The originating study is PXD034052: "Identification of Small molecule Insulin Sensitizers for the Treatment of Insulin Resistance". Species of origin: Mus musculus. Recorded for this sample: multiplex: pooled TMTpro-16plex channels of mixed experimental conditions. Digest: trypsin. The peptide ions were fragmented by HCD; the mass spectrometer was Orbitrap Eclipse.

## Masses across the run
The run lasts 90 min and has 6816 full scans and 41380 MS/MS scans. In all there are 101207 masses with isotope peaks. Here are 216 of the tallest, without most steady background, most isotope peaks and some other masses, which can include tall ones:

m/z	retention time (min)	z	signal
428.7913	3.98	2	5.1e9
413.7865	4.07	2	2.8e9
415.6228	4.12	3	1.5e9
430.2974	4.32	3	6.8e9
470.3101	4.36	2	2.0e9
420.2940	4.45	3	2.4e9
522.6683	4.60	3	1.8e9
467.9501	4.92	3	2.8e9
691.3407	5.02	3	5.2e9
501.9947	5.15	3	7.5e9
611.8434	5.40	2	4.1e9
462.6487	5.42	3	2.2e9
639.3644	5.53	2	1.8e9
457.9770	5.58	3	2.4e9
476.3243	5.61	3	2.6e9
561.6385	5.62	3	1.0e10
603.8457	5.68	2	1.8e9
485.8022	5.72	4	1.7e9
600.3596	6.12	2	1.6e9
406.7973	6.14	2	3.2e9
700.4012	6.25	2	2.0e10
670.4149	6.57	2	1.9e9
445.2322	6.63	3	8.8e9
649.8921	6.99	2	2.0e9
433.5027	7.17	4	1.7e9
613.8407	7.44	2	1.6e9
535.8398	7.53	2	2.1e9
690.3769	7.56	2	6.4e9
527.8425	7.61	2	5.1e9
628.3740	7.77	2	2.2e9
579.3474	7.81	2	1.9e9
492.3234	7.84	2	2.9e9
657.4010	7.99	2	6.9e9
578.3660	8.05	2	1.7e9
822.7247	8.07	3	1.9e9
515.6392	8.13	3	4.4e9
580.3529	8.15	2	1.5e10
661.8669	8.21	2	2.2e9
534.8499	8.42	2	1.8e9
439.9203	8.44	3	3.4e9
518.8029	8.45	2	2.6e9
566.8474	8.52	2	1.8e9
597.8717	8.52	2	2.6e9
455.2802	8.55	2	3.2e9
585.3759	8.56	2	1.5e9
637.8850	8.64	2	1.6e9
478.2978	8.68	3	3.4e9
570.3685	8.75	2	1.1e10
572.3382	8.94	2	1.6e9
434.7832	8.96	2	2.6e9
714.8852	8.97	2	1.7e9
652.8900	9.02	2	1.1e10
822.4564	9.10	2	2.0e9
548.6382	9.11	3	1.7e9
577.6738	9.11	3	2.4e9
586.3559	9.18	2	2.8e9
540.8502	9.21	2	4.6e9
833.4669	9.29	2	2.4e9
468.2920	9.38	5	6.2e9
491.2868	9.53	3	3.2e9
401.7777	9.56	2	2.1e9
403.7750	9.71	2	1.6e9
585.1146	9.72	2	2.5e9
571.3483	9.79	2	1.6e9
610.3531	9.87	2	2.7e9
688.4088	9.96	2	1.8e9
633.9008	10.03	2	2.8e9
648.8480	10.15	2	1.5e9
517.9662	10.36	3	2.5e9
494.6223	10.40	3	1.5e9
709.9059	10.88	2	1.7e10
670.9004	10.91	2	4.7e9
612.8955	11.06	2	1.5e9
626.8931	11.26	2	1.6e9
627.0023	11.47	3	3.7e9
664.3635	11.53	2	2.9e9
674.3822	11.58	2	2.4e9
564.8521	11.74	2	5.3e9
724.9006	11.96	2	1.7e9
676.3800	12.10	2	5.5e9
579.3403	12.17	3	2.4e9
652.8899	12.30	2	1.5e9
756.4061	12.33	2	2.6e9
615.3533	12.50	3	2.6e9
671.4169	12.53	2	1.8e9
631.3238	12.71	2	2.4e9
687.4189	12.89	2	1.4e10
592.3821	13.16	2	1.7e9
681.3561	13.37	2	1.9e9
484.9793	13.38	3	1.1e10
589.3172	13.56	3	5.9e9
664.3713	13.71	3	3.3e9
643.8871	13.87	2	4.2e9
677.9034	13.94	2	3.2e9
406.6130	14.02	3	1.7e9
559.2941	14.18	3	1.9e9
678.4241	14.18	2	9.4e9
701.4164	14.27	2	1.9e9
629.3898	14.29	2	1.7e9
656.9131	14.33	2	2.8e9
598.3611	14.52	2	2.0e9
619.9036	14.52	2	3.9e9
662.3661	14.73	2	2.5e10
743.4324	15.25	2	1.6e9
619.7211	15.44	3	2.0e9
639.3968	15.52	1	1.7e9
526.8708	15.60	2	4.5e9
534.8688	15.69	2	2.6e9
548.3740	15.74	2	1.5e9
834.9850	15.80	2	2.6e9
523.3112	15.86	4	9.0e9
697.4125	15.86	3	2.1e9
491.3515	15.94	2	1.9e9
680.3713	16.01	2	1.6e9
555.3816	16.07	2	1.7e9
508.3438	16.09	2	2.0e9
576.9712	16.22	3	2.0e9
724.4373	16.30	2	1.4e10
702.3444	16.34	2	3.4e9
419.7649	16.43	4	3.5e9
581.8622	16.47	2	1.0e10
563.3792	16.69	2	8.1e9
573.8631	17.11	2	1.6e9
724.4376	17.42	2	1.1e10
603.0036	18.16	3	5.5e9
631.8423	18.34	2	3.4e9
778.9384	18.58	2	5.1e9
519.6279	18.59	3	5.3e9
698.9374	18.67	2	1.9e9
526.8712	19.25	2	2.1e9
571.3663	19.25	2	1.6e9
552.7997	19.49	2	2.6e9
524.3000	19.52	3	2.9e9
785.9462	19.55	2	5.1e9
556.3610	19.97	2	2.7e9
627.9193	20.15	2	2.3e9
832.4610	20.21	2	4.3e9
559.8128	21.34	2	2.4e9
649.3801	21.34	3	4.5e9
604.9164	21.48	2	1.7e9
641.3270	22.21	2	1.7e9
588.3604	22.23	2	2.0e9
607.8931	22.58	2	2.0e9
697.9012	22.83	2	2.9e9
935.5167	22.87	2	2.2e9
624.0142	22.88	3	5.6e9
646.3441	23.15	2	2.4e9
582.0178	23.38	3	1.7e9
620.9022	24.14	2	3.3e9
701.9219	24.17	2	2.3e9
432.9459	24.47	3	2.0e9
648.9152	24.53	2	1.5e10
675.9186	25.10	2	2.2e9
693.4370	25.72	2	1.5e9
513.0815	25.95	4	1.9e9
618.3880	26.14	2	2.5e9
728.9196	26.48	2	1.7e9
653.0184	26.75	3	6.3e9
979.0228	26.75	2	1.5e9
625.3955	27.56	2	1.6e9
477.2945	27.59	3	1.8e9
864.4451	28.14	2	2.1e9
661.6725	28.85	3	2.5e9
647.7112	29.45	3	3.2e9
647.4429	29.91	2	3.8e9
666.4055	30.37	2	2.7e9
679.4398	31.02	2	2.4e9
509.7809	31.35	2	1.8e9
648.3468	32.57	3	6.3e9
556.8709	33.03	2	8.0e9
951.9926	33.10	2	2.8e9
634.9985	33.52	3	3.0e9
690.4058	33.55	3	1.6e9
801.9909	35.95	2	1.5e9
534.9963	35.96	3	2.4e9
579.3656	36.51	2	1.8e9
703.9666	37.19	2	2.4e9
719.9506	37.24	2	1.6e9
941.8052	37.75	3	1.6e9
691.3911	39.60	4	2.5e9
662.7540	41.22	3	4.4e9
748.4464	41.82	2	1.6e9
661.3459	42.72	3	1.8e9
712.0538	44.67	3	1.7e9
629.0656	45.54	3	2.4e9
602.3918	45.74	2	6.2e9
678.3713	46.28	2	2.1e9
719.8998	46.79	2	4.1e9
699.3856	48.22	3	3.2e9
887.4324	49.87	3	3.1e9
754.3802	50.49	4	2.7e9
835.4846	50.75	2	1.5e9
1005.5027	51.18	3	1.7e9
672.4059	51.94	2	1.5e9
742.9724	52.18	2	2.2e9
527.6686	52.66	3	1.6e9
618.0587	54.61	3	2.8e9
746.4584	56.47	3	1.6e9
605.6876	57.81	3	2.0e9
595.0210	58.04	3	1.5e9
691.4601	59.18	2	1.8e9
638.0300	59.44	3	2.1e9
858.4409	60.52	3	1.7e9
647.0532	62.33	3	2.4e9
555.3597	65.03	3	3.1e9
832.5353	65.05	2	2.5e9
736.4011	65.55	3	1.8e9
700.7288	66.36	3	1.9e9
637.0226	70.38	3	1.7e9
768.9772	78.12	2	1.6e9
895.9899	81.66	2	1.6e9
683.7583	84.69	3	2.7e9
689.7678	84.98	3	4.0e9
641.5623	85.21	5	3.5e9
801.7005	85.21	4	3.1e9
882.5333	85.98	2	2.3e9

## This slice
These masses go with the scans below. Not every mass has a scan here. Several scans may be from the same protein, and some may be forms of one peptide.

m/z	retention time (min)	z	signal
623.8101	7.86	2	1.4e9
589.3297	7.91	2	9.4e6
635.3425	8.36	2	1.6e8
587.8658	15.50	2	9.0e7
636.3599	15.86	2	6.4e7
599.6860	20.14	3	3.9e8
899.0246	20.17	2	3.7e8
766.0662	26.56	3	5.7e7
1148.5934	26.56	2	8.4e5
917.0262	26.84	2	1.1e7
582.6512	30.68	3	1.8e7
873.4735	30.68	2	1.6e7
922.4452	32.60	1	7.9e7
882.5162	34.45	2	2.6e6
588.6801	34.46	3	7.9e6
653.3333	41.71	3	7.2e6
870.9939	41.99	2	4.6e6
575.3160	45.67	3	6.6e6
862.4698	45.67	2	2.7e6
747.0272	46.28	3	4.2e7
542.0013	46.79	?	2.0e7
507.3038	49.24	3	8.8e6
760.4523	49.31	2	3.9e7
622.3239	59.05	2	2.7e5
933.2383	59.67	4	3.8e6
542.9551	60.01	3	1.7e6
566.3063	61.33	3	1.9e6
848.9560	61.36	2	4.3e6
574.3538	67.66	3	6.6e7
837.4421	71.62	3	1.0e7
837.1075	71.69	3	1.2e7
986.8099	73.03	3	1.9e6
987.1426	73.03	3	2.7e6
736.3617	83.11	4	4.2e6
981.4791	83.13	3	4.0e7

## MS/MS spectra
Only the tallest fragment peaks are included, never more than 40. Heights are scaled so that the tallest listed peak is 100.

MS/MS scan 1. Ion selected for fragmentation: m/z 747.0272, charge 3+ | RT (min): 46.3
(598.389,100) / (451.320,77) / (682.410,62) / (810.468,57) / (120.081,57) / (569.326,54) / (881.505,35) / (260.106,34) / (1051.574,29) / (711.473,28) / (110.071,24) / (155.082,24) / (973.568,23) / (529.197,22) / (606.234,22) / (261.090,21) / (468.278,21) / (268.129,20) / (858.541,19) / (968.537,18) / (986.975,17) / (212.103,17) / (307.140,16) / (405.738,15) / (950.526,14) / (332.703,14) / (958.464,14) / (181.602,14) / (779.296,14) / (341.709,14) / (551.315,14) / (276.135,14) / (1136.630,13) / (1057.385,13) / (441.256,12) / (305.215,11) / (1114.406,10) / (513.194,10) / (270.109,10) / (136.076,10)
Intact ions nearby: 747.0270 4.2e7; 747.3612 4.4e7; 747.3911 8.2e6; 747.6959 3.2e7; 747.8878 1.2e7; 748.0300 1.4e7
Labelled peaks: 451.320 y1; 598.389 y2; 711.473 y3; 858.541 y4; 973.568 y5; 1136.630 y6; 268.129 b3; 307.140 b4-18; 212.103 int. GPG; 270.109 int. PGD; 513.194 int. PGDQD; 110.071 H immonium; 120.081 F immonium; 136.076 Y immonium; 305.215 whole tag
Call: (+42.01)-AGPGPGDQDEHYDFLFK(+304.21)
Estimated probability: 90%
Protein: Ras-related protein Rab-43 (Rab43, Q8CG50)

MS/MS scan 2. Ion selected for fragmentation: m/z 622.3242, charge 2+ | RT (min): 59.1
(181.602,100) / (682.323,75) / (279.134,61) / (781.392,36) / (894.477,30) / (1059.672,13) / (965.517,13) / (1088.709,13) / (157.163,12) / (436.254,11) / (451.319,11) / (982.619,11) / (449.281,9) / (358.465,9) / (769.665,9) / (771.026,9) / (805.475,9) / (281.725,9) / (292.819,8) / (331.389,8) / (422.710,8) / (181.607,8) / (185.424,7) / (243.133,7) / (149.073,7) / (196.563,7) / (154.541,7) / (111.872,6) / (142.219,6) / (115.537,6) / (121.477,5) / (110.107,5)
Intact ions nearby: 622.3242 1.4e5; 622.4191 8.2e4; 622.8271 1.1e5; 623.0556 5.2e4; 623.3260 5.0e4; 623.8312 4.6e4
Labelled peaks: 279.134 y2; 436.254 b1; 682.323 b3; 781.392 b4; 894.477 b5; 965.517 b6
Call: (+304.21)-MMDVLAPY
Estimated probability: 98%
Protein: L-fucose kinase (Fcsk, Q7TMC8)

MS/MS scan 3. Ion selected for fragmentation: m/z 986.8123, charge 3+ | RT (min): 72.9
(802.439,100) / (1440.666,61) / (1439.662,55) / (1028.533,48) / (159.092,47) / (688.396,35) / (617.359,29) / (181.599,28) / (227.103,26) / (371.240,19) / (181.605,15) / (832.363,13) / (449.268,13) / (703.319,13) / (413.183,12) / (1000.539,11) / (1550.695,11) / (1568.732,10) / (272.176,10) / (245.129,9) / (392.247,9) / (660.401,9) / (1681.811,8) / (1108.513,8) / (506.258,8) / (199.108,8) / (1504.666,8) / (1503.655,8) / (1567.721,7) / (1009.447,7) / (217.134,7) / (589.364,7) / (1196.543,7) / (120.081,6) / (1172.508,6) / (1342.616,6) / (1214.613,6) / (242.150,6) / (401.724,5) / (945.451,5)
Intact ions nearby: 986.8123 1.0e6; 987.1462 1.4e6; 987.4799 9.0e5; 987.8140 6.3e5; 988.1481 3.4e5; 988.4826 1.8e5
Labelled peaks: 1009.447 y8; 1172.508 y9; 1503.655 y12; 392.247 b1; 449.268 b2; 617.359 b4; 688.396 b5; 802.439 b6; 1028.533 b8; 1214.613 b9; 371.240 y3-64; 703.319 y6-64; 832.363 y7-64; 945.451 y8-64; 1108.513 y9-64; 1342.616 y11-64; 1439.662 y12-64; 1567.721 y13-64; 589.364 a4; 660.401 a5; 1000.539 a8; 199.108 int. PE-28; 217.134 int. PF-28; 227.103 int. PE; 242.150 int. IQ; 245.129 int. PF; 413.183 int. PEW; 120.081 F immonium; 159.092 W immonium; 1440.666 y12-64 13C; 1504.666 y12 13C; 1568.732 y13-64 13C
Call: (+304.21)-SGPAANPEWIQPFSYLEC(+57.02)GDLM(+15.99)R
Estimated probability: 90%
Protein: L-fucose kinase (Fcsk, Q7TMC8)

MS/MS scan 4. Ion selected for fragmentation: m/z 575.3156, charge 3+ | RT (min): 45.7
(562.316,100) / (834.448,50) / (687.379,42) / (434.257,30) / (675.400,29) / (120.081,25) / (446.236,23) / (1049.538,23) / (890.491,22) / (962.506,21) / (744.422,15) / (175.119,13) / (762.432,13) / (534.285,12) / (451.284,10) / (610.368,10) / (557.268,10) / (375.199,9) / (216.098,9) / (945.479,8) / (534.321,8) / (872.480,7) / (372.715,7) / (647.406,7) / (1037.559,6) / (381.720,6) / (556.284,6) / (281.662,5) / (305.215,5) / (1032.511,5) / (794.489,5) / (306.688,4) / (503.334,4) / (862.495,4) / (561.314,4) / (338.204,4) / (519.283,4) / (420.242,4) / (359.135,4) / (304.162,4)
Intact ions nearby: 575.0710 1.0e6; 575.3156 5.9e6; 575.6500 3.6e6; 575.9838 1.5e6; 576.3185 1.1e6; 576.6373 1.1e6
Labelled peaks: 175.119 y1; 304.162 y2; 375.199 y3; 446.236 y4; 687.379 y6; 834.448 y7; 962.506 y8; 1049.538 y9; 434.257 b1; 562.316 b2; 675.400 b3; 762.432 b4; 890.491 b5; 1037.559 b6; 556.284 y5-18; 557.268 y5-17; 945.479 y8-17; 1032.511 y9-17; 744.422 b4-18; 872.480 b5-18; 534.321 a2; 647.406 a3; 862.495 a5; 216.098 int. SQ; 120.081 F immonium; 305.215 whole tag
Call: (+304.21)-EQISQFLQAAER
Estimated probability: 99%
Protein: Transgelin-2 (Tagln2, Q9WVA4)

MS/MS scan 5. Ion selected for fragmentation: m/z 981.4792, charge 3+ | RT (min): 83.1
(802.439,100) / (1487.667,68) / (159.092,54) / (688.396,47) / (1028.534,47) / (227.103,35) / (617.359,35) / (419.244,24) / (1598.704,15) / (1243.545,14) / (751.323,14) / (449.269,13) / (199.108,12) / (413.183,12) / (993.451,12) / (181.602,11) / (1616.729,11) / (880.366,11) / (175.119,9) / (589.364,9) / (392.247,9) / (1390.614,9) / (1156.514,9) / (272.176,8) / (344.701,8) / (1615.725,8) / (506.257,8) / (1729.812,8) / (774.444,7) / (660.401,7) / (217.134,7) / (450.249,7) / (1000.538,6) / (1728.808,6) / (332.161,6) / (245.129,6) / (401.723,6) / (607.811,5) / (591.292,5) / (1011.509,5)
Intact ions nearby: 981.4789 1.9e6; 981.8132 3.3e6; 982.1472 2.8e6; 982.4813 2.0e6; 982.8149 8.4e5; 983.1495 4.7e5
Relative to scan 3, this peptide measures about 16.00 Da lighter. Recurring here: that scan's b1, b2, b4, b5, b6 and b8. Shifted by that mass: scan 3's y8 to 993.451, y9 to 1156.514, y12 to 1487.667.
Labelled peaks: 175.119 y1; 419.244 y3; 591.292 y5; 751.323 y6; 880.366 y7; 993.451 y8; 1156.514 y9; 1243.545 y10; 1390.614 y11; 1487.667 y12; 1615.725 y13; 1728.808 y14; 392.247 b1; 449.269 b2; 617.359 b4; 688.396 b5; 802.439 b6; 1028.534 b8; 1598.704 y13-17; 1011.509 b8-17; 589.364 a4; 660.401 a5; 774.444 a6; 1000.538 a8; 199.108 int. PE-28; 217.134 int. PF-28; 227.103 int. PE; 245.129 int. PF; 332.161 int. PFS; 413.183 int. PEW; 159.092 W immonium; 1616.729 y13 13C; 1729.812 y14 13C
Call: (+304.21)-SGPAANPEWIQPFSYLEC(+57.02)GDLMR
Estimated probability: 99%
Protein: L-fucose kinase (Fcsk, Q7TMC8)

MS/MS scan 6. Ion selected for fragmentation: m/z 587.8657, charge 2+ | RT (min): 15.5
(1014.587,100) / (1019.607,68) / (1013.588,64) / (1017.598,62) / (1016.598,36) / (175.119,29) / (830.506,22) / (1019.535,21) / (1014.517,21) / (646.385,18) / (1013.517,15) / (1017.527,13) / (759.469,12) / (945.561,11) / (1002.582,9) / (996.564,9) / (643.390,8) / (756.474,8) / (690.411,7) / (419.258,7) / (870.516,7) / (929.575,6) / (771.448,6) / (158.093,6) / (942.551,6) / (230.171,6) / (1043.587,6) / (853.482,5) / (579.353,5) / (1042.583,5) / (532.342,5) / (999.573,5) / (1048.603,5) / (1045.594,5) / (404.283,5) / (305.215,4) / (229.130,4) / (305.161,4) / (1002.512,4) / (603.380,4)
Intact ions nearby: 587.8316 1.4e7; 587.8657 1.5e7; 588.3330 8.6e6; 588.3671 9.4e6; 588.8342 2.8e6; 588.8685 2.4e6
Labelled peaks: 175.119 y1; 643.390 y7; 756.474 y8; 419.258 b1; 532.342 b2; 646.385 b4; 759.469 b5; 830.506 b6; 929.575 b7; 158.093 y1-17; 229.130 y2-17; 579.353 precursor-17^2; 305.215 whole tag
Call: (+304.21)-NLGGLAVAR
Estimated probability: 99%
Protein: Transgelin-2 (Tagln2, Q9WVA4)

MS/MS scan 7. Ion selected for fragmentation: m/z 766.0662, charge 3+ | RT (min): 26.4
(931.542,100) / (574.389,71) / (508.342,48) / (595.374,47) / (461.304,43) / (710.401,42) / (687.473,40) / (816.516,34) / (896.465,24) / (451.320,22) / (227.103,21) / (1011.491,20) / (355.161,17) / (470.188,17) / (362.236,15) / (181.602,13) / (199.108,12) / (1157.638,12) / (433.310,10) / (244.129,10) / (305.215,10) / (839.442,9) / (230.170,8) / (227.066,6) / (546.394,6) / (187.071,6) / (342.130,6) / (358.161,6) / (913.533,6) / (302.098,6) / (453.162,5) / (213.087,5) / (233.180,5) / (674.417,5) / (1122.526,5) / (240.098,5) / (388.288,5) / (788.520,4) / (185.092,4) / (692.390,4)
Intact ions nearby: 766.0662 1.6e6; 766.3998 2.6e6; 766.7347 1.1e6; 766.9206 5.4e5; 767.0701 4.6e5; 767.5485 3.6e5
Labelled peaks: 451.320 y1; 508.342 y2; 595.374 y3; 710.401 y4; 839.442 y5; 896.465 y6; 1011.491 y7; 362.236 b1; 461.304 b2; 574.389 b3; 687.473 b4; 816.516 b5; 931.542 b6; 1157.638 b8; 692.390 y4-18; 1122.526 y8-17; 913.533 b6-18; 433.310 a2; 546.394 a3; 788.520 a5; 185.092 int. DP-28; 187.071 int. GE; 199.108 int. PE-28; 213.087 int. DP; 227.103 int. PE; 302.098 int. DGE; 342.130 int. EDP; 355.161 int. PEQ; 358.161 int. LED; 470.188 int. DPEQ; 305.215 whole tag
Call: (+304.21)-GVLLEDPEQDGEDSGK(+304.21)
Estimated probability: 99%
Protein: Phosphatase and actin regulator 4 (Phactr4, Q501J7)

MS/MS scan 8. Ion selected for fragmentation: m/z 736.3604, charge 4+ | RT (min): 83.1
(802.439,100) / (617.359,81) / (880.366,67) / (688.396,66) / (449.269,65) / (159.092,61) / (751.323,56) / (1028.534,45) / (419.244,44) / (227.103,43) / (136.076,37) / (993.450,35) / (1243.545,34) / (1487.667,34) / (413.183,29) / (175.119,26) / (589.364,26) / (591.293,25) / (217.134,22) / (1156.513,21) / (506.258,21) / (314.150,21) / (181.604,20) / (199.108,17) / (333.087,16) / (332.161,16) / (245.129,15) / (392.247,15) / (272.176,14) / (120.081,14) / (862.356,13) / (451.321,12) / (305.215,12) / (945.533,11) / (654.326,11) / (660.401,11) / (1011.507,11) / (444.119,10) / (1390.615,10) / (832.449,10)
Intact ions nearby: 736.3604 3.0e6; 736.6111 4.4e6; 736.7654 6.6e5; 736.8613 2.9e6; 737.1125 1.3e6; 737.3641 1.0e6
The same neutral mass as scan 5, at another charge and at about the same time. The peaks in common include that scan's y5, y6, y7, y8, y9, y10, y11 and y12.
Labelled peaks: 175.119 y1; 419.244 y3; 591.293 y5; 751.323 y6; 880.366 y7; 993.450 y8; 1156.513 y9; 1243.545 y10; 1390.615 y11; 1487.667 y12; 392.247 b1; 449.269 b2; 617.359 b4; 688.396 b5; 802.439 b6; 1028.534 b8; 862.356 y7-18; 1011.507 b8-17; 589.364 a4; 660.401 a5; 199.108 int. PE-28; 217.134 int. PF-28; 227.103 int. PE; 245.129 int. PF; 314.150 int. PFS-18; 332.161 int. PFS; 333.087 int. C(+57.02)GD; 413.183 int. PEW; 654.326 int. PEWIQ; 120.081 F immonium; 136.076 Y immonium; 159.092 W immonium; 305.215 whole tag
Call: (+304.21)-SGPAANPEWIQPFSYLEC(+57.02)GDLMR
Estimated probability: 99%
Protein: L-fucose kinase (Fcsk, Q7TMC8)

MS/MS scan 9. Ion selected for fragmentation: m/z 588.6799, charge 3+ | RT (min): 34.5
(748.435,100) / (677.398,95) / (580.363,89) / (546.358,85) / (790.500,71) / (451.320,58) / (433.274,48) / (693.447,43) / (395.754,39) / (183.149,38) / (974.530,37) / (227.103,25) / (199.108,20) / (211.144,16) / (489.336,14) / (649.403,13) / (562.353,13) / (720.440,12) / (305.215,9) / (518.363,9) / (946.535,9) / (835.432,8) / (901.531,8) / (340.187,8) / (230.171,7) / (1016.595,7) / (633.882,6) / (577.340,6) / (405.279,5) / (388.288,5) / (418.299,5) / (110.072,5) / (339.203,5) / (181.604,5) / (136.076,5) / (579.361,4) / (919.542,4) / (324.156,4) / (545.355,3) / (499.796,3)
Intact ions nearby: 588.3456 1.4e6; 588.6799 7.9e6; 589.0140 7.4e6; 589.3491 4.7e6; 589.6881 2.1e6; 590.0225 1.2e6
Labelled peaks: 451.320 y1; 580.363 y2; 693.447 y3; 790.500 y4; 395.754 y4^2; 919.542 y5; 1016.595 y6; 433.274 b1; 546.358 b2; 677.398 b3; 748.435 b4; 974.530 b6; 562.353 y2-18; 901.531 y5-18; 499.796 y6-18^2; 405.279 a1; 518.363 a2; 649.403 a3; 720.440 a4; 946.535 a6; 183.149 int. PL-28; 199.108 int. PE-28; 211.144 int. PL; 227.103 int. PE; 324.156 int. PEP; 340.187 int. EPL; 305.215 whole tag
Call: (+304.21)-QLMAPEPLEK(+304.21)
Estimated probability: 99%
Protein: Cytochrome c oxidase assembly protein COX19 (Cox19, Q8K0C8)

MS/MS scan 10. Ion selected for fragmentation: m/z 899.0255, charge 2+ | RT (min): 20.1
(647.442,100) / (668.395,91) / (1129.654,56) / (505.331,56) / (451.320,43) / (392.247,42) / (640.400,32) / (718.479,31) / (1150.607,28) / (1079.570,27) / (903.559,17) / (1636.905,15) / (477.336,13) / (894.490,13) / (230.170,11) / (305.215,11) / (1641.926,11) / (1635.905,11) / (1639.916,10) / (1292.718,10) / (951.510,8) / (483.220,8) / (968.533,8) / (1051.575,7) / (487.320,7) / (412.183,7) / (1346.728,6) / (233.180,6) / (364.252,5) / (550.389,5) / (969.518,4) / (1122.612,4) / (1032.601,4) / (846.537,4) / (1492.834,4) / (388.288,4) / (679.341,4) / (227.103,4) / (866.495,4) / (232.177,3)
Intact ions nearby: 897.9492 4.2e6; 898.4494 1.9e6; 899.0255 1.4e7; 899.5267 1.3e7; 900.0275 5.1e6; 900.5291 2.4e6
Labelled peaks: 451.320 y1; 550.389 y2; 647.442 y3; 718.479 y4; 846.537 y5; 903.559 y6; 1032.601 y7; 1129.654 y8; 1292.718 y9; 392.247 b1; 505.331 b2; 668.395 b3; 894.490 b5; 951.510 b6; 1079.570 b7; 1150.607 b8; 1346.728 b10; 487.320 b2-18; 364.252 a1; 477.336 a2; 640.400 a3; 866.495 a5; 1051.575 a7; 1122.612 a8; 227.103 int. PE; 412.183 int. PEGQ; 483.220 int. PEGQA; 305.215 whole tag
Call: (+304.21)-SLYPEGQAPVK(+304.21)
Estimated probability: 99%
Protein: Transgelin-2 (Tagln2, Q9WVA4)

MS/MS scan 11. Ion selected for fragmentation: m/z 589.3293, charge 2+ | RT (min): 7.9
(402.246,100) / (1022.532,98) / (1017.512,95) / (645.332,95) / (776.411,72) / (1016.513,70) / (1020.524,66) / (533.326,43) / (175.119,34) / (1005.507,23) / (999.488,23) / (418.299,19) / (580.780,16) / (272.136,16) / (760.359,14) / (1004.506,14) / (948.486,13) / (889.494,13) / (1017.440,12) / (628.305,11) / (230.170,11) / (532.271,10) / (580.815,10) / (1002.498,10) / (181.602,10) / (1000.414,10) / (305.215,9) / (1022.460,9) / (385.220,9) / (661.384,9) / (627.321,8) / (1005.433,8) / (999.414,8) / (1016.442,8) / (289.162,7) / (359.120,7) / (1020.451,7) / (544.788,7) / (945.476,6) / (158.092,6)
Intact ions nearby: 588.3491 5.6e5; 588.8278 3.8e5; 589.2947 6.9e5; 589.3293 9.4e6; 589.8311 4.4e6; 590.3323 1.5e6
Labelled peaks: 175.119 y1; 289.162 y2; 402.246 y3; 645.332 y5; 760.359 y6; 418.299 b1; 533.326 b2; 661.384 b3; 776.411 b4; 889.494 b5; 158.092 y1-17; 272.136 y2-17; 385.220 y3-17; 627.321 y5-18; 628.305 y5-17; 580.815 precursor-17^2; 359.120 int. DQD; 305.215 whole tag
Call: (+304.21)-LDQDLNR
Estimated probability: 99%
Protein: Processing of 1, ribonuclease P/MRP family, (S. cerevisiae) (Pop1, Q8K205)

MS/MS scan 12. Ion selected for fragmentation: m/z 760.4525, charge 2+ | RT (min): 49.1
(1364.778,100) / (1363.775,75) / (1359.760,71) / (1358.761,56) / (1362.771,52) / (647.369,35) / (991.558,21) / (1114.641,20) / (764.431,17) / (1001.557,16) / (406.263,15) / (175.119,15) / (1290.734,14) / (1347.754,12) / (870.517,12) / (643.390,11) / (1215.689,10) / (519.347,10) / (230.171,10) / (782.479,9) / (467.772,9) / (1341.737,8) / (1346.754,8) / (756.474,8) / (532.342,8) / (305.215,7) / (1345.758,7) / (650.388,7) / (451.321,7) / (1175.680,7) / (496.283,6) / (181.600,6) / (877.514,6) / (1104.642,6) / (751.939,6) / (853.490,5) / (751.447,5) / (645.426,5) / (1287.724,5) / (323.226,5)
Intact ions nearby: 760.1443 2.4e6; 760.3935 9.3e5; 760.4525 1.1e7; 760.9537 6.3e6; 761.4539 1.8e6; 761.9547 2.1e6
Compared with scan 6, the neutral mass is about 345.17 Da heavier. Recurring here: that scan's y1, y7 and y8. Shifted by that mass: that scan's b1 to 764.431 (b4 here), b2 to 877.514 (b5 here), b4 to 991.558 (b7 here), b5 to 1104.642 (b8 here), b6 to 1175.680 (b9 here).
Labelled peaks: 175.119 y1; 643.390 y7; 756.474 y8; 870.517 y9; 1001.557 y10; 1114.641 y11; 406.263 b1; 519.347 b2; 650.388 b3; 764.431 b4; 877.514 b5; 991.558 b7; 1104.642 b8; 1175.680 b9; 853.490 y9-17; 751.447 precursor-18^2; 751.939 precursor-17^2; 305.215 whole tag
Call: (+304.21)-TLMNLGGLAVAR
Estimated probability: 99%
Protein: Transgelin-2 (Tagln2, Q9WVA4)

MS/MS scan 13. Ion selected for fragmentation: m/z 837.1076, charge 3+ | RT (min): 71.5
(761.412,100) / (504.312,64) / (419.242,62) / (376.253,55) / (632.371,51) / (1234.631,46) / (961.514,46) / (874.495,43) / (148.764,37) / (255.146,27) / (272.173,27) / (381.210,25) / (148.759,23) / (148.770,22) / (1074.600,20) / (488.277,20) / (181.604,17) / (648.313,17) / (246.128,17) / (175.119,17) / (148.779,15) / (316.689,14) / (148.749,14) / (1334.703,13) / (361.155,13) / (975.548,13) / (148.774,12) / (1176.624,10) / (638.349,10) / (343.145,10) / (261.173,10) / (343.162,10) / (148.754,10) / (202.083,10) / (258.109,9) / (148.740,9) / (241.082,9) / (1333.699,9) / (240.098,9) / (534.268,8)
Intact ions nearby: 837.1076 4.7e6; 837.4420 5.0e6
Labelled peaks: 175.119 y1; 272.173 y2; 419.242 y3; 534.268 y4; 648.313 y5; 961.514 y8; 1074.600 y9; 1234.631 y10; 1333.699 y11; 376.253 b1; 504.312 b2; 632.371 b3; 761.412 b4; 874.495 b5; 975.548 b6; 1176.624 b8; 255.146 y2-17; 202.083 int. SN; 240.098 int. QE-18; 258.109 int. QE; 343.145 int. C(+57.02)LS-18; 343.162 int. LND; 361.155 int. C(+57.02)LS; 1334.703 y11 13C
Call: (+304.21)-AQQELTSNVC(+57.02)LSILNDFPR
Estimated probability: 99%
Protein: Processing of 1, ribonuclease P/MRP family, (S. cerevisiae) (Pop1, Q8K205)

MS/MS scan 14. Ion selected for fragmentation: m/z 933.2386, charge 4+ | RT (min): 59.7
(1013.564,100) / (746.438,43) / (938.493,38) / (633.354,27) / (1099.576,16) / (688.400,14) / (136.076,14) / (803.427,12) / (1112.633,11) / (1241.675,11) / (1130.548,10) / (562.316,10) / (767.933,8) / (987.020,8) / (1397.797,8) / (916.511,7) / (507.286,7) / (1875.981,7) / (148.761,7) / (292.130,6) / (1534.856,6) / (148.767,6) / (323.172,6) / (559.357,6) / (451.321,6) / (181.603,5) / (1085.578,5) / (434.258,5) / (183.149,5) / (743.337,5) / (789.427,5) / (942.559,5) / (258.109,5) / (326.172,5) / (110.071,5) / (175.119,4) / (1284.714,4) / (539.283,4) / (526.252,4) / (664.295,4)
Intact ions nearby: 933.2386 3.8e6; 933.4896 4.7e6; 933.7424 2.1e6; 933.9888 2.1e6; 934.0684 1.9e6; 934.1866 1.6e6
Labelled peaks: 175.119 y1; 559.357 y5; 688.400 y6; 803.427 y7; 916.511 y8; 1013.564 y9; 507.286 y9^2; 1112.633 y10; 1241.675 y11; 434.258 b1; 562.316 b2; 633.354 b3; 746.438 b4; 942.559 b6; 1284.714 b10; 1397.797 b11; 1534.856 b12; 767.933 b12^2; 1875.981 b15; 938.493 b15^2; 987.020 b16^2; 1099.576 b18^2; 258.109 int. QE; 292.130 int. QY; 323.172 int. PPQ; 326.172 int. EVP; 526.252 int. PLDEA; 539.283 int. PVGGVE; 664.295 int. PEDPPQ; 743.337 int. PPQYQE; 110.071 H immonium; 136.076 Y immonium
Call: (+304.21)-EQALPVGGVELHPEDPPQYQEVPLDEAVTLR
Estimated probability: 99%
Protein: Transmembrane protein 132A (Tmem132a, Q922P8)

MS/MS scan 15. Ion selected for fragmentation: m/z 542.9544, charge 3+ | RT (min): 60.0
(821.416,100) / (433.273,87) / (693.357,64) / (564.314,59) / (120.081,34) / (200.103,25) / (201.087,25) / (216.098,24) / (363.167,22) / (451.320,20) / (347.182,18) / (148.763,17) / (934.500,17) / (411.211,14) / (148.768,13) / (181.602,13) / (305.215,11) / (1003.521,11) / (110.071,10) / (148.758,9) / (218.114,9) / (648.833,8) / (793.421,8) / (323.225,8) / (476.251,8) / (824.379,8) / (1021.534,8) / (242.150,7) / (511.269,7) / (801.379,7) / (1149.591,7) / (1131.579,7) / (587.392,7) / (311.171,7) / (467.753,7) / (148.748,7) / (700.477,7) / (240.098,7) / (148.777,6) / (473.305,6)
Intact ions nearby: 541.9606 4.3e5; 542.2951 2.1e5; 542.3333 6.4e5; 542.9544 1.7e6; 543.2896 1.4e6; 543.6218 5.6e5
Labelled peaks: 218.114 y2; 433.273 b1; 564.314 b2; 693.357 b3; 821.416 b4; 934.500 b5; 1021.534 b6; 1149.591 b7; 200.103 y2-18; 201.087 y2-17; 1003.521 b6-18; 1131.579 b7-18; 793.421 a4; 216.098 int. SQ; 242.150 int. QI; 363.167 int. SQF; 476.251 int. ISQF; 120.081 F immonium; 305.215 whole tag
Call: (+304.21)-QMEQISQFLQA
Estimated probability: 99%
Protein: Transgelin-2 (Tagln2, Q9WVA4)

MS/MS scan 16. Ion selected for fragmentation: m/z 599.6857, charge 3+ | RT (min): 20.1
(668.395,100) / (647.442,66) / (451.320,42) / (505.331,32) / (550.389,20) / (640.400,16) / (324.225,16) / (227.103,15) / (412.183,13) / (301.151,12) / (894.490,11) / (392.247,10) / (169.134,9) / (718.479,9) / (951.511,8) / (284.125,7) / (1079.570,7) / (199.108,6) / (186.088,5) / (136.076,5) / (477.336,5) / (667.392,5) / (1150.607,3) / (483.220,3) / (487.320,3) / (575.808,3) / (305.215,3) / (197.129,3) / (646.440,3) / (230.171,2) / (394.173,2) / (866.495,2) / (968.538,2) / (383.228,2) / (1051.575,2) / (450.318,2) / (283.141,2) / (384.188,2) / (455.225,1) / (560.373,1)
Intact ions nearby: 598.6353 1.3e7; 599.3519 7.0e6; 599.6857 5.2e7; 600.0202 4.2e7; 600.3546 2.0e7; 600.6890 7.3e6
The same neutral mass as scan 10, in a different charge state and at about the same time. The peaks in common include scan 10's b5, b6, b7, b8, y1, y2, y3 and y4.
Labelled peaks: 451.320 y1; 550.389 y2; 647.442 y3; 324.225 y3^2; 718.479 y4; 392.247 b1; 505.331 b2; 668.395 b3; 894.490 b5; 951.511 b6; 1079.570 b7; 1150.607 b8; 487.320 b2-18; 477.336 a2; 640.400 a3; 866.495 a5; 1051.575 a7; 169.134 int. PV-28; 186.088 int. GQ; 197.129 int. PV; 199.108 int. PE-28; 227.103 int. PE; 284.125 int. PEG; 412.183 int. PEGQ; 483.220 int. PEGQA; 136.076 Y immonium; 305.215 whole tag
Call: (+304.21)-SLYPEGQAPVK(+304.21)
Estimated probability: 99%
Protein: Transgelin-2 (Tagln2, Q9WVA4)

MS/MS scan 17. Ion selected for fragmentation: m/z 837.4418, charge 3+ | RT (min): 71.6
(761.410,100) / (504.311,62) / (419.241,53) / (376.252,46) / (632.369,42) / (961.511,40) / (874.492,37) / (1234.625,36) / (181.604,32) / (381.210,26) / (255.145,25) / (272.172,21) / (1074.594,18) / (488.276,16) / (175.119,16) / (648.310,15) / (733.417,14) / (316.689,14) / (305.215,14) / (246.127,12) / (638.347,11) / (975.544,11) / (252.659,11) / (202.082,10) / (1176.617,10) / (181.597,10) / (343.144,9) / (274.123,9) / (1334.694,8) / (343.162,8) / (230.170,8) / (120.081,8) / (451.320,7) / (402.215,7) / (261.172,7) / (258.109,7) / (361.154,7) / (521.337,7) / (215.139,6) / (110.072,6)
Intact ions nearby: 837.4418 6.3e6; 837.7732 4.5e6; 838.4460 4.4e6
Labelled peaks: 175.119 y1; 272.172 y2; 419.241 y3; 648.310 y5; 961.511 y8; 1074.594 y9; 1234.625 y10; 376.252 b1; 504.311 b2; 632.369 b3; 761.410 b4; 874.492 b5; 975.544 b6; 1176.617 b8; 255.145 y2-17; 402.215 y3-17; 733.417 a4; 202.082 int. SN; 215.139 int. LT; 246.127 int. C(+57.02)L-28; 258.109 int. QE; 274.123 int. C(+57.02)L; 343.144 int. C(+57.02)LS-18; 343.162 int. LND; 361.154 int. C(+57.02)LS; 120.081 F immonium; 305.215 whole tag
Call: (+304.21)-AQQELTSNVC(+57.02)LSILNDFPR via the M+1 peak
Estimated probability: 99%
Protein: Processing of 1, ribonuclease P/MRP family, (S. cerevisiae) (Pop1, Q8K205)

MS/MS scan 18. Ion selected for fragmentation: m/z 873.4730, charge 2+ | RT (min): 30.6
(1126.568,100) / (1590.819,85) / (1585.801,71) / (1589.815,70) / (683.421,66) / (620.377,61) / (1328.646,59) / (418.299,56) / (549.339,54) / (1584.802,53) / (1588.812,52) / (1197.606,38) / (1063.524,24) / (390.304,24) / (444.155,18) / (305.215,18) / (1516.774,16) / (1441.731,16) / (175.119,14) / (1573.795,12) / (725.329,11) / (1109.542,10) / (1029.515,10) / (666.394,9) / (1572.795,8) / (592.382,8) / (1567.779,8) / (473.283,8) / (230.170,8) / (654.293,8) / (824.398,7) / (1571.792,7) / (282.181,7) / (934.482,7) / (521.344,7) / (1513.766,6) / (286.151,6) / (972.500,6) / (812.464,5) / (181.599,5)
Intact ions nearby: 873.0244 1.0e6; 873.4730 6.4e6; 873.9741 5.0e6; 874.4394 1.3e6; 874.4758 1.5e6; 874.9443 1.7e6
Labelled peaks: 175.119 y1; 473.283 y4; 683.421 y6; 812.464 y7; 972.500 y8; 1029.515 y9; 1126.568 y10; 1197.606 y11; 1328.646 y12; 418.299 b1; 549.339 b2; 620.377 b3; 934.482 b6; 1063.524 b7; 286.151 y2-17; 666.394 y6-17; 1109.542 y10-17; 390.304 a1; 521.344 a2; 592.382 a3; 282.181 int. PLA; 444.155 int. PGC(+57.02)E; 654.293 int. PGC(+57.02)EPL; 305.215 whole tag
Call: (+304.21)-LMAPGC(+57.02)EPLAVQR
Estimated probability: 99%
Protein: L-fucose kinase (Fcsk, Q7TMC8)

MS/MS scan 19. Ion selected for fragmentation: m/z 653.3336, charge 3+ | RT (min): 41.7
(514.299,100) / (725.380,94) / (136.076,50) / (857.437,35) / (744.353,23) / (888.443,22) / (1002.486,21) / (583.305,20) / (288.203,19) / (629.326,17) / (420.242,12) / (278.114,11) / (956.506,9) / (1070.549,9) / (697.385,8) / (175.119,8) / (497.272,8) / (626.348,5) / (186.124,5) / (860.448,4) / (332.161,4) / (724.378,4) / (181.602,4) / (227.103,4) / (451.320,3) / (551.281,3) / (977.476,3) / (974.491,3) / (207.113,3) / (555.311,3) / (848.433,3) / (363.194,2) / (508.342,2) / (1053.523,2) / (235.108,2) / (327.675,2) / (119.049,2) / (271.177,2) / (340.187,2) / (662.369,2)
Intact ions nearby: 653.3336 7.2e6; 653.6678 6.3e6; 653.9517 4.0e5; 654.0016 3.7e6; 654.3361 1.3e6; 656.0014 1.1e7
Labelled peaks: 175.119 y1; 288.203 y2; 514.299 y4; 629.326 y5; 744.353 y6; 857.437 y7; 956.506 y8; 1070.549 y9; 420.242 b1; 583.305 b2; 725.380 b4; 888.443 b5; 1002.486 b6; 271.177 y2-17; 497.272 y4-17; 1053.523 y9-17; 555.311 a2; 626.348 a3; 697.385 a4; 860.448 a5; 974.491 a6; 207.113 int. YA-28; 227.103 int. PE; 235.108 int. YA; 278.114 int. YN; 340.187 int. PEL; 136.076 Y immonium
Call: (+304.21)-DYAAYNVLDDPELR
Estimated probability: 99%
Protein: Glutaredoxin-related protein 5, mitochondrial (Glrx5, Q80Y14)

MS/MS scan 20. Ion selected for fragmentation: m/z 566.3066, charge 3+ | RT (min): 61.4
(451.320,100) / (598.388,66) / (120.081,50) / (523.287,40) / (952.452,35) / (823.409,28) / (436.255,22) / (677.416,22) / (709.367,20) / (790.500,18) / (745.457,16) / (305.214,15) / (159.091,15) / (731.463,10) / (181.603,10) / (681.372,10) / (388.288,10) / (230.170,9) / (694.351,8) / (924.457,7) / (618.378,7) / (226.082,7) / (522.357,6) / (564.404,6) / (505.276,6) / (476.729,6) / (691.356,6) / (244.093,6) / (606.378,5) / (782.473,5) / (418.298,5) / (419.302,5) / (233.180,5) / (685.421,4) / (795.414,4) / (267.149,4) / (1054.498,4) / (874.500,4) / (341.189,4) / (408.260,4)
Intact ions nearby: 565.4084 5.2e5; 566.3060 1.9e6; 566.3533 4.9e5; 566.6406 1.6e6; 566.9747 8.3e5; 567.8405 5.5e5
Labelled peaks: 451.320 y1; 598.388 y2; 745.457 y3; 874.500 y4; 436.255 b1; 523.287 b2; 709.367 b3; 823.409 b4; 952.452 b5; 505.276 b2-18; 691.356 b3-18; 408.260 a1; 681.372 a3; 795.414 a4; 924.457 a5; 226.082 int. NE-18; 244.093 int. NE; 120.081 F immonium; 159.091 W immonium; 305.214 whole tag
Call: (+304.21)-MSWNEFFK(+304.21)
Estimated probability: 99%
Protein: L-fucose kinase (Fcsk, Q7TMC8)

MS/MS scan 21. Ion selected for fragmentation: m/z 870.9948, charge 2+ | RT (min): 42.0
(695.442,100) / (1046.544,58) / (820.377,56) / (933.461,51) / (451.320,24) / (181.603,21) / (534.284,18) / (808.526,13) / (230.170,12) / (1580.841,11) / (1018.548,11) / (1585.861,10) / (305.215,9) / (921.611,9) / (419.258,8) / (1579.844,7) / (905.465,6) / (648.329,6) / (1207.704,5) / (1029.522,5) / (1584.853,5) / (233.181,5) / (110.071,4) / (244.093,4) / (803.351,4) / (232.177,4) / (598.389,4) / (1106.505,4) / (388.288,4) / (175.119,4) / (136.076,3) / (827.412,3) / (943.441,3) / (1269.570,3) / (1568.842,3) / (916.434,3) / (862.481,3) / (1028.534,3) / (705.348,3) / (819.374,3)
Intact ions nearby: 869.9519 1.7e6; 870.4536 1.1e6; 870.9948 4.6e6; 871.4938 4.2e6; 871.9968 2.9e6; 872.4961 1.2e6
Labelled peaks: 451.320 y1; 598.389 y2; 695.442 y3; 808.526 y4; 921.611 y5; 1207.704 y8; 419.258 b1; 534.284 b2; 648.329 b3; 705.348 b4; 820.377 b5; 933.461 b6; 1046.544 b7; 803.351 b5-17; 916.434 b6-17; 1028.534 b7-18; 1029.522 b7-17; 905.465 a6; 1018.548 a7; 862.481 precursor-17^2; 305.215 whole tag
Call: (+304.21)-NDNGDLLPFK(+304.21)
Estimated probability: 99%
Protein: 1-acyl-sn-glycerol-3-phosphate acyltransferase beta (Agpat2, Q8K3K7)

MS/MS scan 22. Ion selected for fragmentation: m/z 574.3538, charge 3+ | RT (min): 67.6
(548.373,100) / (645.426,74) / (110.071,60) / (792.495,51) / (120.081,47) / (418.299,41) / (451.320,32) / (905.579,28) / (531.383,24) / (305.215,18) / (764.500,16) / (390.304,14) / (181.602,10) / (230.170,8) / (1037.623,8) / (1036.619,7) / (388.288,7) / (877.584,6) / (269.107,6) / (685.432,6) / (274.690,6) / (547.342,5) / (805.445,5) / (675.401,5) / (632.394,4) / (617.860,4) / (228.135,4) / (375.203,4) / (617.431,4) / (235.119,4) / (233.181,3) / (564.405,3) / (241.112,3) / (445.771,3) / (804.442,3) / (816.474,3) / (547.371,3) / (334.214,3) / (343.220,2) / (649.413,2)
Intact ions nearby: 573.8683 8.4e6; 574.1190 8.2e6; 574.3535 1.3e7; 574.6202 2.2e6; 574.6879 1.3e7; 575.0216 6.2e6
Labelled peaks: 451.320 y1; 548.373 y2; 274.690 y2^2; 685.432 y3; 343.220 y3^2; 816.474 y4; 418.299 b1; 531.383 b2; 645.426 b3; 792.495 b4; 905.579 b5; 1036.619 b6; 390.304 a1; 617.431 a3; 764.500 a4; 877.584 a5; 228.135 int. LN; 235.119 int. HP; 241.112 int. MH-28; 269.107 int. MH; 375.203 int. LNF; 110.071 H immonium; 120.081 F immonium; 305.215 whole tag; 1037.623 b6 13C
Call: (+304.21)-ILNFLMHPK(+304.21)
Estimated probability: 99%
Protein: Protein DEK (Dek, Q7TNV0)

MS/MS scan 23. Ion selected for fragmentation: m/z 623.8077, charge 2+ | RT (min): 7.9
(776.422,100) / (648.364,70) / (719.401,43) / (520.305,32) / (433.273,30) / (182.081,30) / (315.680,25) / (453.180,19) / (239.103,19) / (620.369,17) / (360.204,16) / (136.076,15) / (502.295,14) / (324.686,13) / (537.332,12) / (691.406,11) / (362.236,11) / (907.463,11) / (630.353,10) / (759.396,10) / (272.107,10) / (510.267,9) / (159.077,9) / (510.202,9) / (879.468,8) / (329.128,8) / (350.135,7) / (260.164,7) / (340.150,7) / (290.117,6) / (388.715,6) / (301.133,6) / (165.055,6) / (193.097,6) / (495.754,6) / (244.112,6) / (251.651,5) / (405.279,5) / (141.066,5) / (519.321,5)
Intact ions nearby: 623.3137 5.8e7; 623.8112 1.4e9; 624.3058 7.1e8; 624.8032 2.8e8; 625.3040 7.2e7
Labelled peaks: 182.081 y1; 239.103 y2; 340.150 y3; 362.236 b1; 433.273 b2; 520.305 b3; 648.364 b4; 719.401 b5; 776.422 b6; 907.463 b7; 453.180 y4-18; 510.202 y5-18; 502.295 b3-18; 630.353 b4-18; 759.396 b6-17; 405.279 a2; 620.369 a4; 691.406 a5; 879.468 a7; 141.066 int. AS-18; 159.077 int. AS; 272.107 int. GMT-18; 290.117 int. GMT; 136.076 Y immonium
Call: (+304.21)-GASQAGMTGY
Estimated probability: 99%
Protein: Transgelin-2 (Tagln2, Q9WVA4) (or a close relative)

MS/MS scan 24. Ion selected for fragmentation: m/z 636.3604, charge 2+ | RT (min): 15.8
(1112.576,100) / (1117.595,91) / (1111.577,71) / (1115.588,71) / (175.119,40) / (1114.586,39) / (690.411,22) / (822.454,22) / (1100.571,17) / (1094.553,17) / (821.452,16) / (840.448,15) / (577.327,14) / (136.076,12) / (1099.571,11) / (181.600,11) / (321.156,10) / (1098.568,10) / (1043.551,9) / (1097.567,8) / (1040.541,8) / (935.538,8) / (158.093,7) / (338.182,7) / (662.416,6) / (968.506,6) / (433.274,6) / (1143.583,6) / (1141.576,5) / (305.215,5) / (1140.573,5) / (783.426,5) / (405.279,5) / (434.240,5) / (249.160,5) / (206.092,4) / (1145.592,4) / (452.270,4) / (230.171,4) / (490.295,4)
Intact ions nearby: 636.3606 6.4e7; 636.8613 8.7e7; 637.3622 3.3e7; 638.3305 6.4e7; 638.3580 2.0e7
Labelled peaks: 175.119 y1; 338.182 y2; 433.274 b1; 490.295 b2; 577.327 b3; 690.411 b4; 821.452 b5; 158.093 y1-17; 321.156 y2-17; 434.240 y3-17; 405.279 a1; 662.416 a4; 136.076 Y immonium; 305.215 whole tag
Call: (+304.21)-QGSLMLYR
Estimated probability: 99%
Protein: Processing of 1, ribonuclease P/MRP family, (S. cerevisiae) (Pop1, Q8K205)

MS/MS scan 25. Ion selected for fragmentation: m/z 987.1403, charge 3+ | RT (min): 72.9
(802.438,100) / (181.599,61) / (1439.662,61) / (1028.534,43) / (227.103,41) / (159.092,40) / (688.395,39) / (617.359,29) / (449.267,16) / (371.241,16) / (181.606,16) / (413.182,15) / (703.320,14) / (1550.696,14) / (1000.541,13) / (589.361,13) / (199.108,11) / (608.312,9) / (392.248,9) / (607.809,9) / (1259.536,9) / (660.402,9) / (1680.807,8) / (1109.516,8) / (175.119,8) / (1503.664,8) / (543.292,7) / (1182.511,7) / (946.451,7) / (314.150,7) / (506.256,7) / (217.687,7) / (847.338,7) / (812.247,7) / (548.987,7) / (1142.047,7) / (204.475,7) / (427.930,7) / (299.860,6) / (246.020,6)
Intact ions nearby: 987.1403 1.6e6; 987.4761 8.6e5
Labelled peaks: 175.119 y1; 1259.536 y10; 1503.664 y12; 392.248 b1; 449.267 b2; 617.359 b4; 688.395 b5; 802.438 b6; 1028.534 b8; 371.241 y3-64; 543.292 y5-64; 703.320 y6-64; 1439.662 y12-64; 1680.807 y14-64; 589.361 a4; 660.402 a5; 1000.541 a8; 199.108 int. PE-28; 227.103 int. PE; 413.182 int. PEW; 608.312 int. PFSYL; 159.092 W immonium
Call: (+304.21)-SGPAANPEWIQPFSYLEC(+57.02)GDLM(+15.99)R via the M+1 peak
Estimated probability: 70%
Lower-ranked matches: (+304.21)-SGPAANPEWIQ(+0.98)PFSYLEC(+57.02)GDLM(+15.99)R 15%
The extra dalton could be deamidation or an isotope peak.
Protein: L-fucose kinase (Fcsk, Q7TMC8)

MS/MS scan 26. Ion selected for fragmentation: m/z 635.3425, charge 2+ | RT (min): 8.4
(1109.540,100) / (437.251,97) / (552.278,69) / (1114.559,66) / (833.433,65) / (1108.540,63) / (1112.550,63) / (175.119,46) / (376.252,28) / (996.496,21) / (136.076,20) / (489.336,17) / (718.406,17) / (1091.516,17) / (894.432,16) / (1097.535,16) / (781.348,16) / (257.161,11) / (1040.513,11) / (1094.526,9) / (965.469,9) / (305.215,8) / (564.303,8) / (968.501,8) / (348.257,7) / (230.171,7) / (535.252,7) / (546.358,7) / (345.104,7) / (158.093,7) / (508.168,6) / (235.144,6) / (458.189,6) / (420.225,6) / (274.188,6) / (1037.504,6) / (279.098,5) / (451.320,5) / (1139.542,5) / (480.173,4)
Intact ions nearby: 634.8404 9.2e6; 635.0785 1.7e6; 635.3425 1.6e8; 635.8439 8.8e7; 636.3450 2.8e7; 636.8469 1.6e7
Labelled peaks: 175.119 y1; 274.188 y2; 437.251 y3; 552.278 y4; 781.348 y7; 894.432 y8; 376.252 b1; 489.336 b2; 546.358 b3; 718.406 b5; 833.433 b6; 996.496 b7; 158.093 y1-17; 257.161 y2-17; 420.225 y3-17; 535.252 y4-17; 348.257 a1; 968.501 a7; 279.098 int. DY; 345.104 int. GGDD; 136.076 Y immonium; 305.215 whole tag
Call: (+304.21)-AIGGDDYVR
Estimated probability: 99%
Protein: Prenylcysteine oxidase 1 (Pcyox1, Q9CQF9)

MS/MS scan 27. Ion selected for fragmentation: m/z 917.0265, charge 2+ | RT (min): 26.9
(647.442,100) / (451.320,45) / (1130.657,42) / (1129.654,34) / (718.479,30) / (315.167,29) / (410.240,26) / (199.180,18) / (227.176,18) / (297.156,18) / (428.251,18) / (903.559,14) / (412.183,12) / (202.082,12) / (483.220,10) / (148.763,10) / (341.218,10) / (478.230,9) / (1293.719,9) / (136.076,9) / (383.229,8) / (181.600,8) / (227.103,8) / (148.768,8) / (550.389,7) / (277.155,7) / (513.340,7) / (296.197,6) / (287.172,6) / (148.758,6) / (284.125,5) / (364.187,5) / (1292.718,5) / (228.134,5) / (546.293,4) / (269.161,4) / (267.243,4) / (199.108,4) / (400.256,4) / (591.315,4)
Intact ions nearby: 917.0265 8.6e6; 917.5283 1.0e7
Compared with scan 10, this peptide measures about 36.00 Da heavier. The peaks in common include that scan's y1, y2, y3, y4, y6, y8 and y9. Moved by the same mass: that scan's b1 to 428.251 (b4 here).
Labelled peaks: 451.320 y1; 550.389 y2; 647.442 y3; 718.479 y4; 903.559 y6; 1129.654 y8; 1292.718 y9; 227.176 b2; 341.218 b3; 428.251 b4; 410.240 b4-18; 199.180 a2; 400.256 a4; 199.108 int. PE-28; 202.082 int. NS; 227.103 int. PE; 228.134 int. IN; 277.155 int. LY; 284.125 int. PEG; 297.156 int. QAP; 315.167 int. INS; 364.187 int. SLY; 412.183 int. PEGQ; 478.230 int. NSLY; 483.220 int. PEGQA; 136.076 Y immonium; 1130.657 y8 13C
Call: LINSLYPEGQAPVK(+304.21)
Estimated probability: 99%
Protein: Transgelin-2 (Tagln2, Q9WVA4)

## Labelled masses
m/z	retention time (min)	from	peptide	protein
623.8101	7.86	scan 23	(+304.21)-GASQAGMTGY	Tagln2 (or a close relative)
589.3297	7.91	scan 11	(+304.21)-LDQDLNR	Pop1
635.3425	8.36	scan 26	(+304.21)-AIGGDDYVR	Pcyox1
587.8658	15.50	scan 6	(+304.21)-NLGGLAVAR	Tagln2
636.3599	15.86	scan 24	(+304.21)-QGSLMLYR	Pop1
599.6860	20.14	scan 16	(+304.21)-SLYPEGQAPVK(+304.21)	Tagln2
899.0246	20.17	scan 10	(+304.21)-SLYPEGQAPVK(+304.21)	Tagln2
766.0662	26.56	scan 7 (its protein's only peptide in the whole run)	(+304.21)-GVLLEDPEQDGEDSGK(+304.21)	Phactr4 (rests on one peptide)
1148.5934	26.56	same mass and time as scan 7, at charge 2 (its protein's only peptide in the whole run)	(+304.21)-GVLLEDPEQDGEDSGK(+304.21)	Phactr4 (rests on one peptide)
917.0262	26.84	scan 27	LINSLYPEGQAPVK(+304.21)	Tagln2
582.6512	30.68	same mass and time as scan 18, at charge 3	(+304.21)-LMAPGC(+57.02)EPLAVQR	Fcsk
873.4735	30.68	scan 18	(+304.21)-LMAPGC(+57.02)EPLAVQR	Fcsk
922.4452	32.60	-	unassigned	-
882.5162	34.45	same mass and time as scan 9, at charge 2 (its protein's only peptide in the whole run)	(+304.21)-QLMAPEPLEK(+304.21)	Cox19 (rests on one peptide)
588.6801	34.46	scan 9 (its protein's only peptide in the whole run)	(+304.21)-QLMAPEPLEK(+304.21)	Cox19 (rests on one peptide)
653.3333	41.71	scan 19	(+304.21)-DYAAYNVLDDPELR	Glrx5
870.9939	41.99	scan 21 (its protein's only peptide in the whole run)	(+304.21)-NDNGDLLPFK(+304.21)	Agpat2 (rests on one peptide)
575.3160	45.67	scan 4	(+304.21)-EQISQFLQAAER	Tagln2
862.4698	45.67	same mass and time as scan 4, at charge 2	(+304.21)-EQISQFLQAAER	Tagln2
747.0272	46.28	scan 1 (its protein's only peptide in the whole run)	(+42.01)-AGPGPGDQDEHYDFLFK(+304.21)	Rab43 (rests on one peptide)
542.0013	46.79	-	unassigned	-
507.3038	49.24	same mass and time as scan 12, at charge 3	(+304.21)-TLMNLGGLAVAR	Tagln2
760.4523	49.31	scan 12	(+304.21)-TLMNLGGLAVAR	Tagln2
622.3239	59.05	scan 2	(+304.21)-MMDVLAPY	Fcsk
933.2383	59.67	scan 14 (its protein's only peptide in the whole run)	(+304.21)-EQALPVGGVELHPEDPPQYQEVPLDEAVTLR	Tmem132a (rests on one peptide)
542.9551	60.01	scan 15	(+304.21)-QMEQISQFLQA	Tagln2
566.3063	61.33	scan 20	(+304.21)-MSWNEFFK(+304.21)	Fcsk
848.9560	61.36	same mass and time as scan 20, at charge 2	(+304.21)-MSWNEFFK(+304.21)	Fcsk
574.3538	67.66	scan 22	(+304.21)-ILNFLMHPK(+304.21)	Dek
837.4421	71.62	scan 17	(+304.21)-AQQELTSNVC(+57.02)LSILNDFPR via the M+1 peak	Pop1
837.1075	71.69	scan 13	(+304.21)-AQQELTSNVC(+57.02)LSILNDFPR	Pop1
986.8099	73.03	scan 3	(+304.21)-SGPAANPEWIQPFSYLEC(+57.02)GDLM(+15.99)R	Fcsk
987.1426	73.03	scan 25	(+304.21)-SGPAANPEWIQPFSYLEC(+57.02)GDLM(+15.99)R via the M+1 peak (uncertain)	Fcsk
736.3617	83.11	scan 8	(+304.21)-SGPAANPEWIQPFSYLEC(+57.02)GDLMR	Fcsk
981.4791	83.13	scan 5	(+304.21)-SGPAANPEWIQPFSYLEC(+57.02)GDLMR	Fcsk

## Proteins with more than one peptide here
- Scans 2, 3, 5, 8, 18, 20 and 25: 4 peptides of L-fucose kinase (Fcsk, Q7TMC8). These scans cover residues 457-464, 626-648 and 995-1015 of its 1090 residues.
- Scans 4, 6, 10, 12, 15, 16, 23 and 27: 7 peptides of Transgelin-2 (Tagln2, Q9WVA4). These scans cover residues 65-78, 89-102, 128-139 and 183-192 of its 199 residues. 1 of the peptides could also come from a close relative.
- Scans 11, 13, 17 and 24: 3 peptides of Processing of 1, ribonuclease P/MRP family, (S. cerevisiae) (Pop1, Q8K205). These scans cover residues 289-296, 598-604 and 857-875 of its 1045 residues.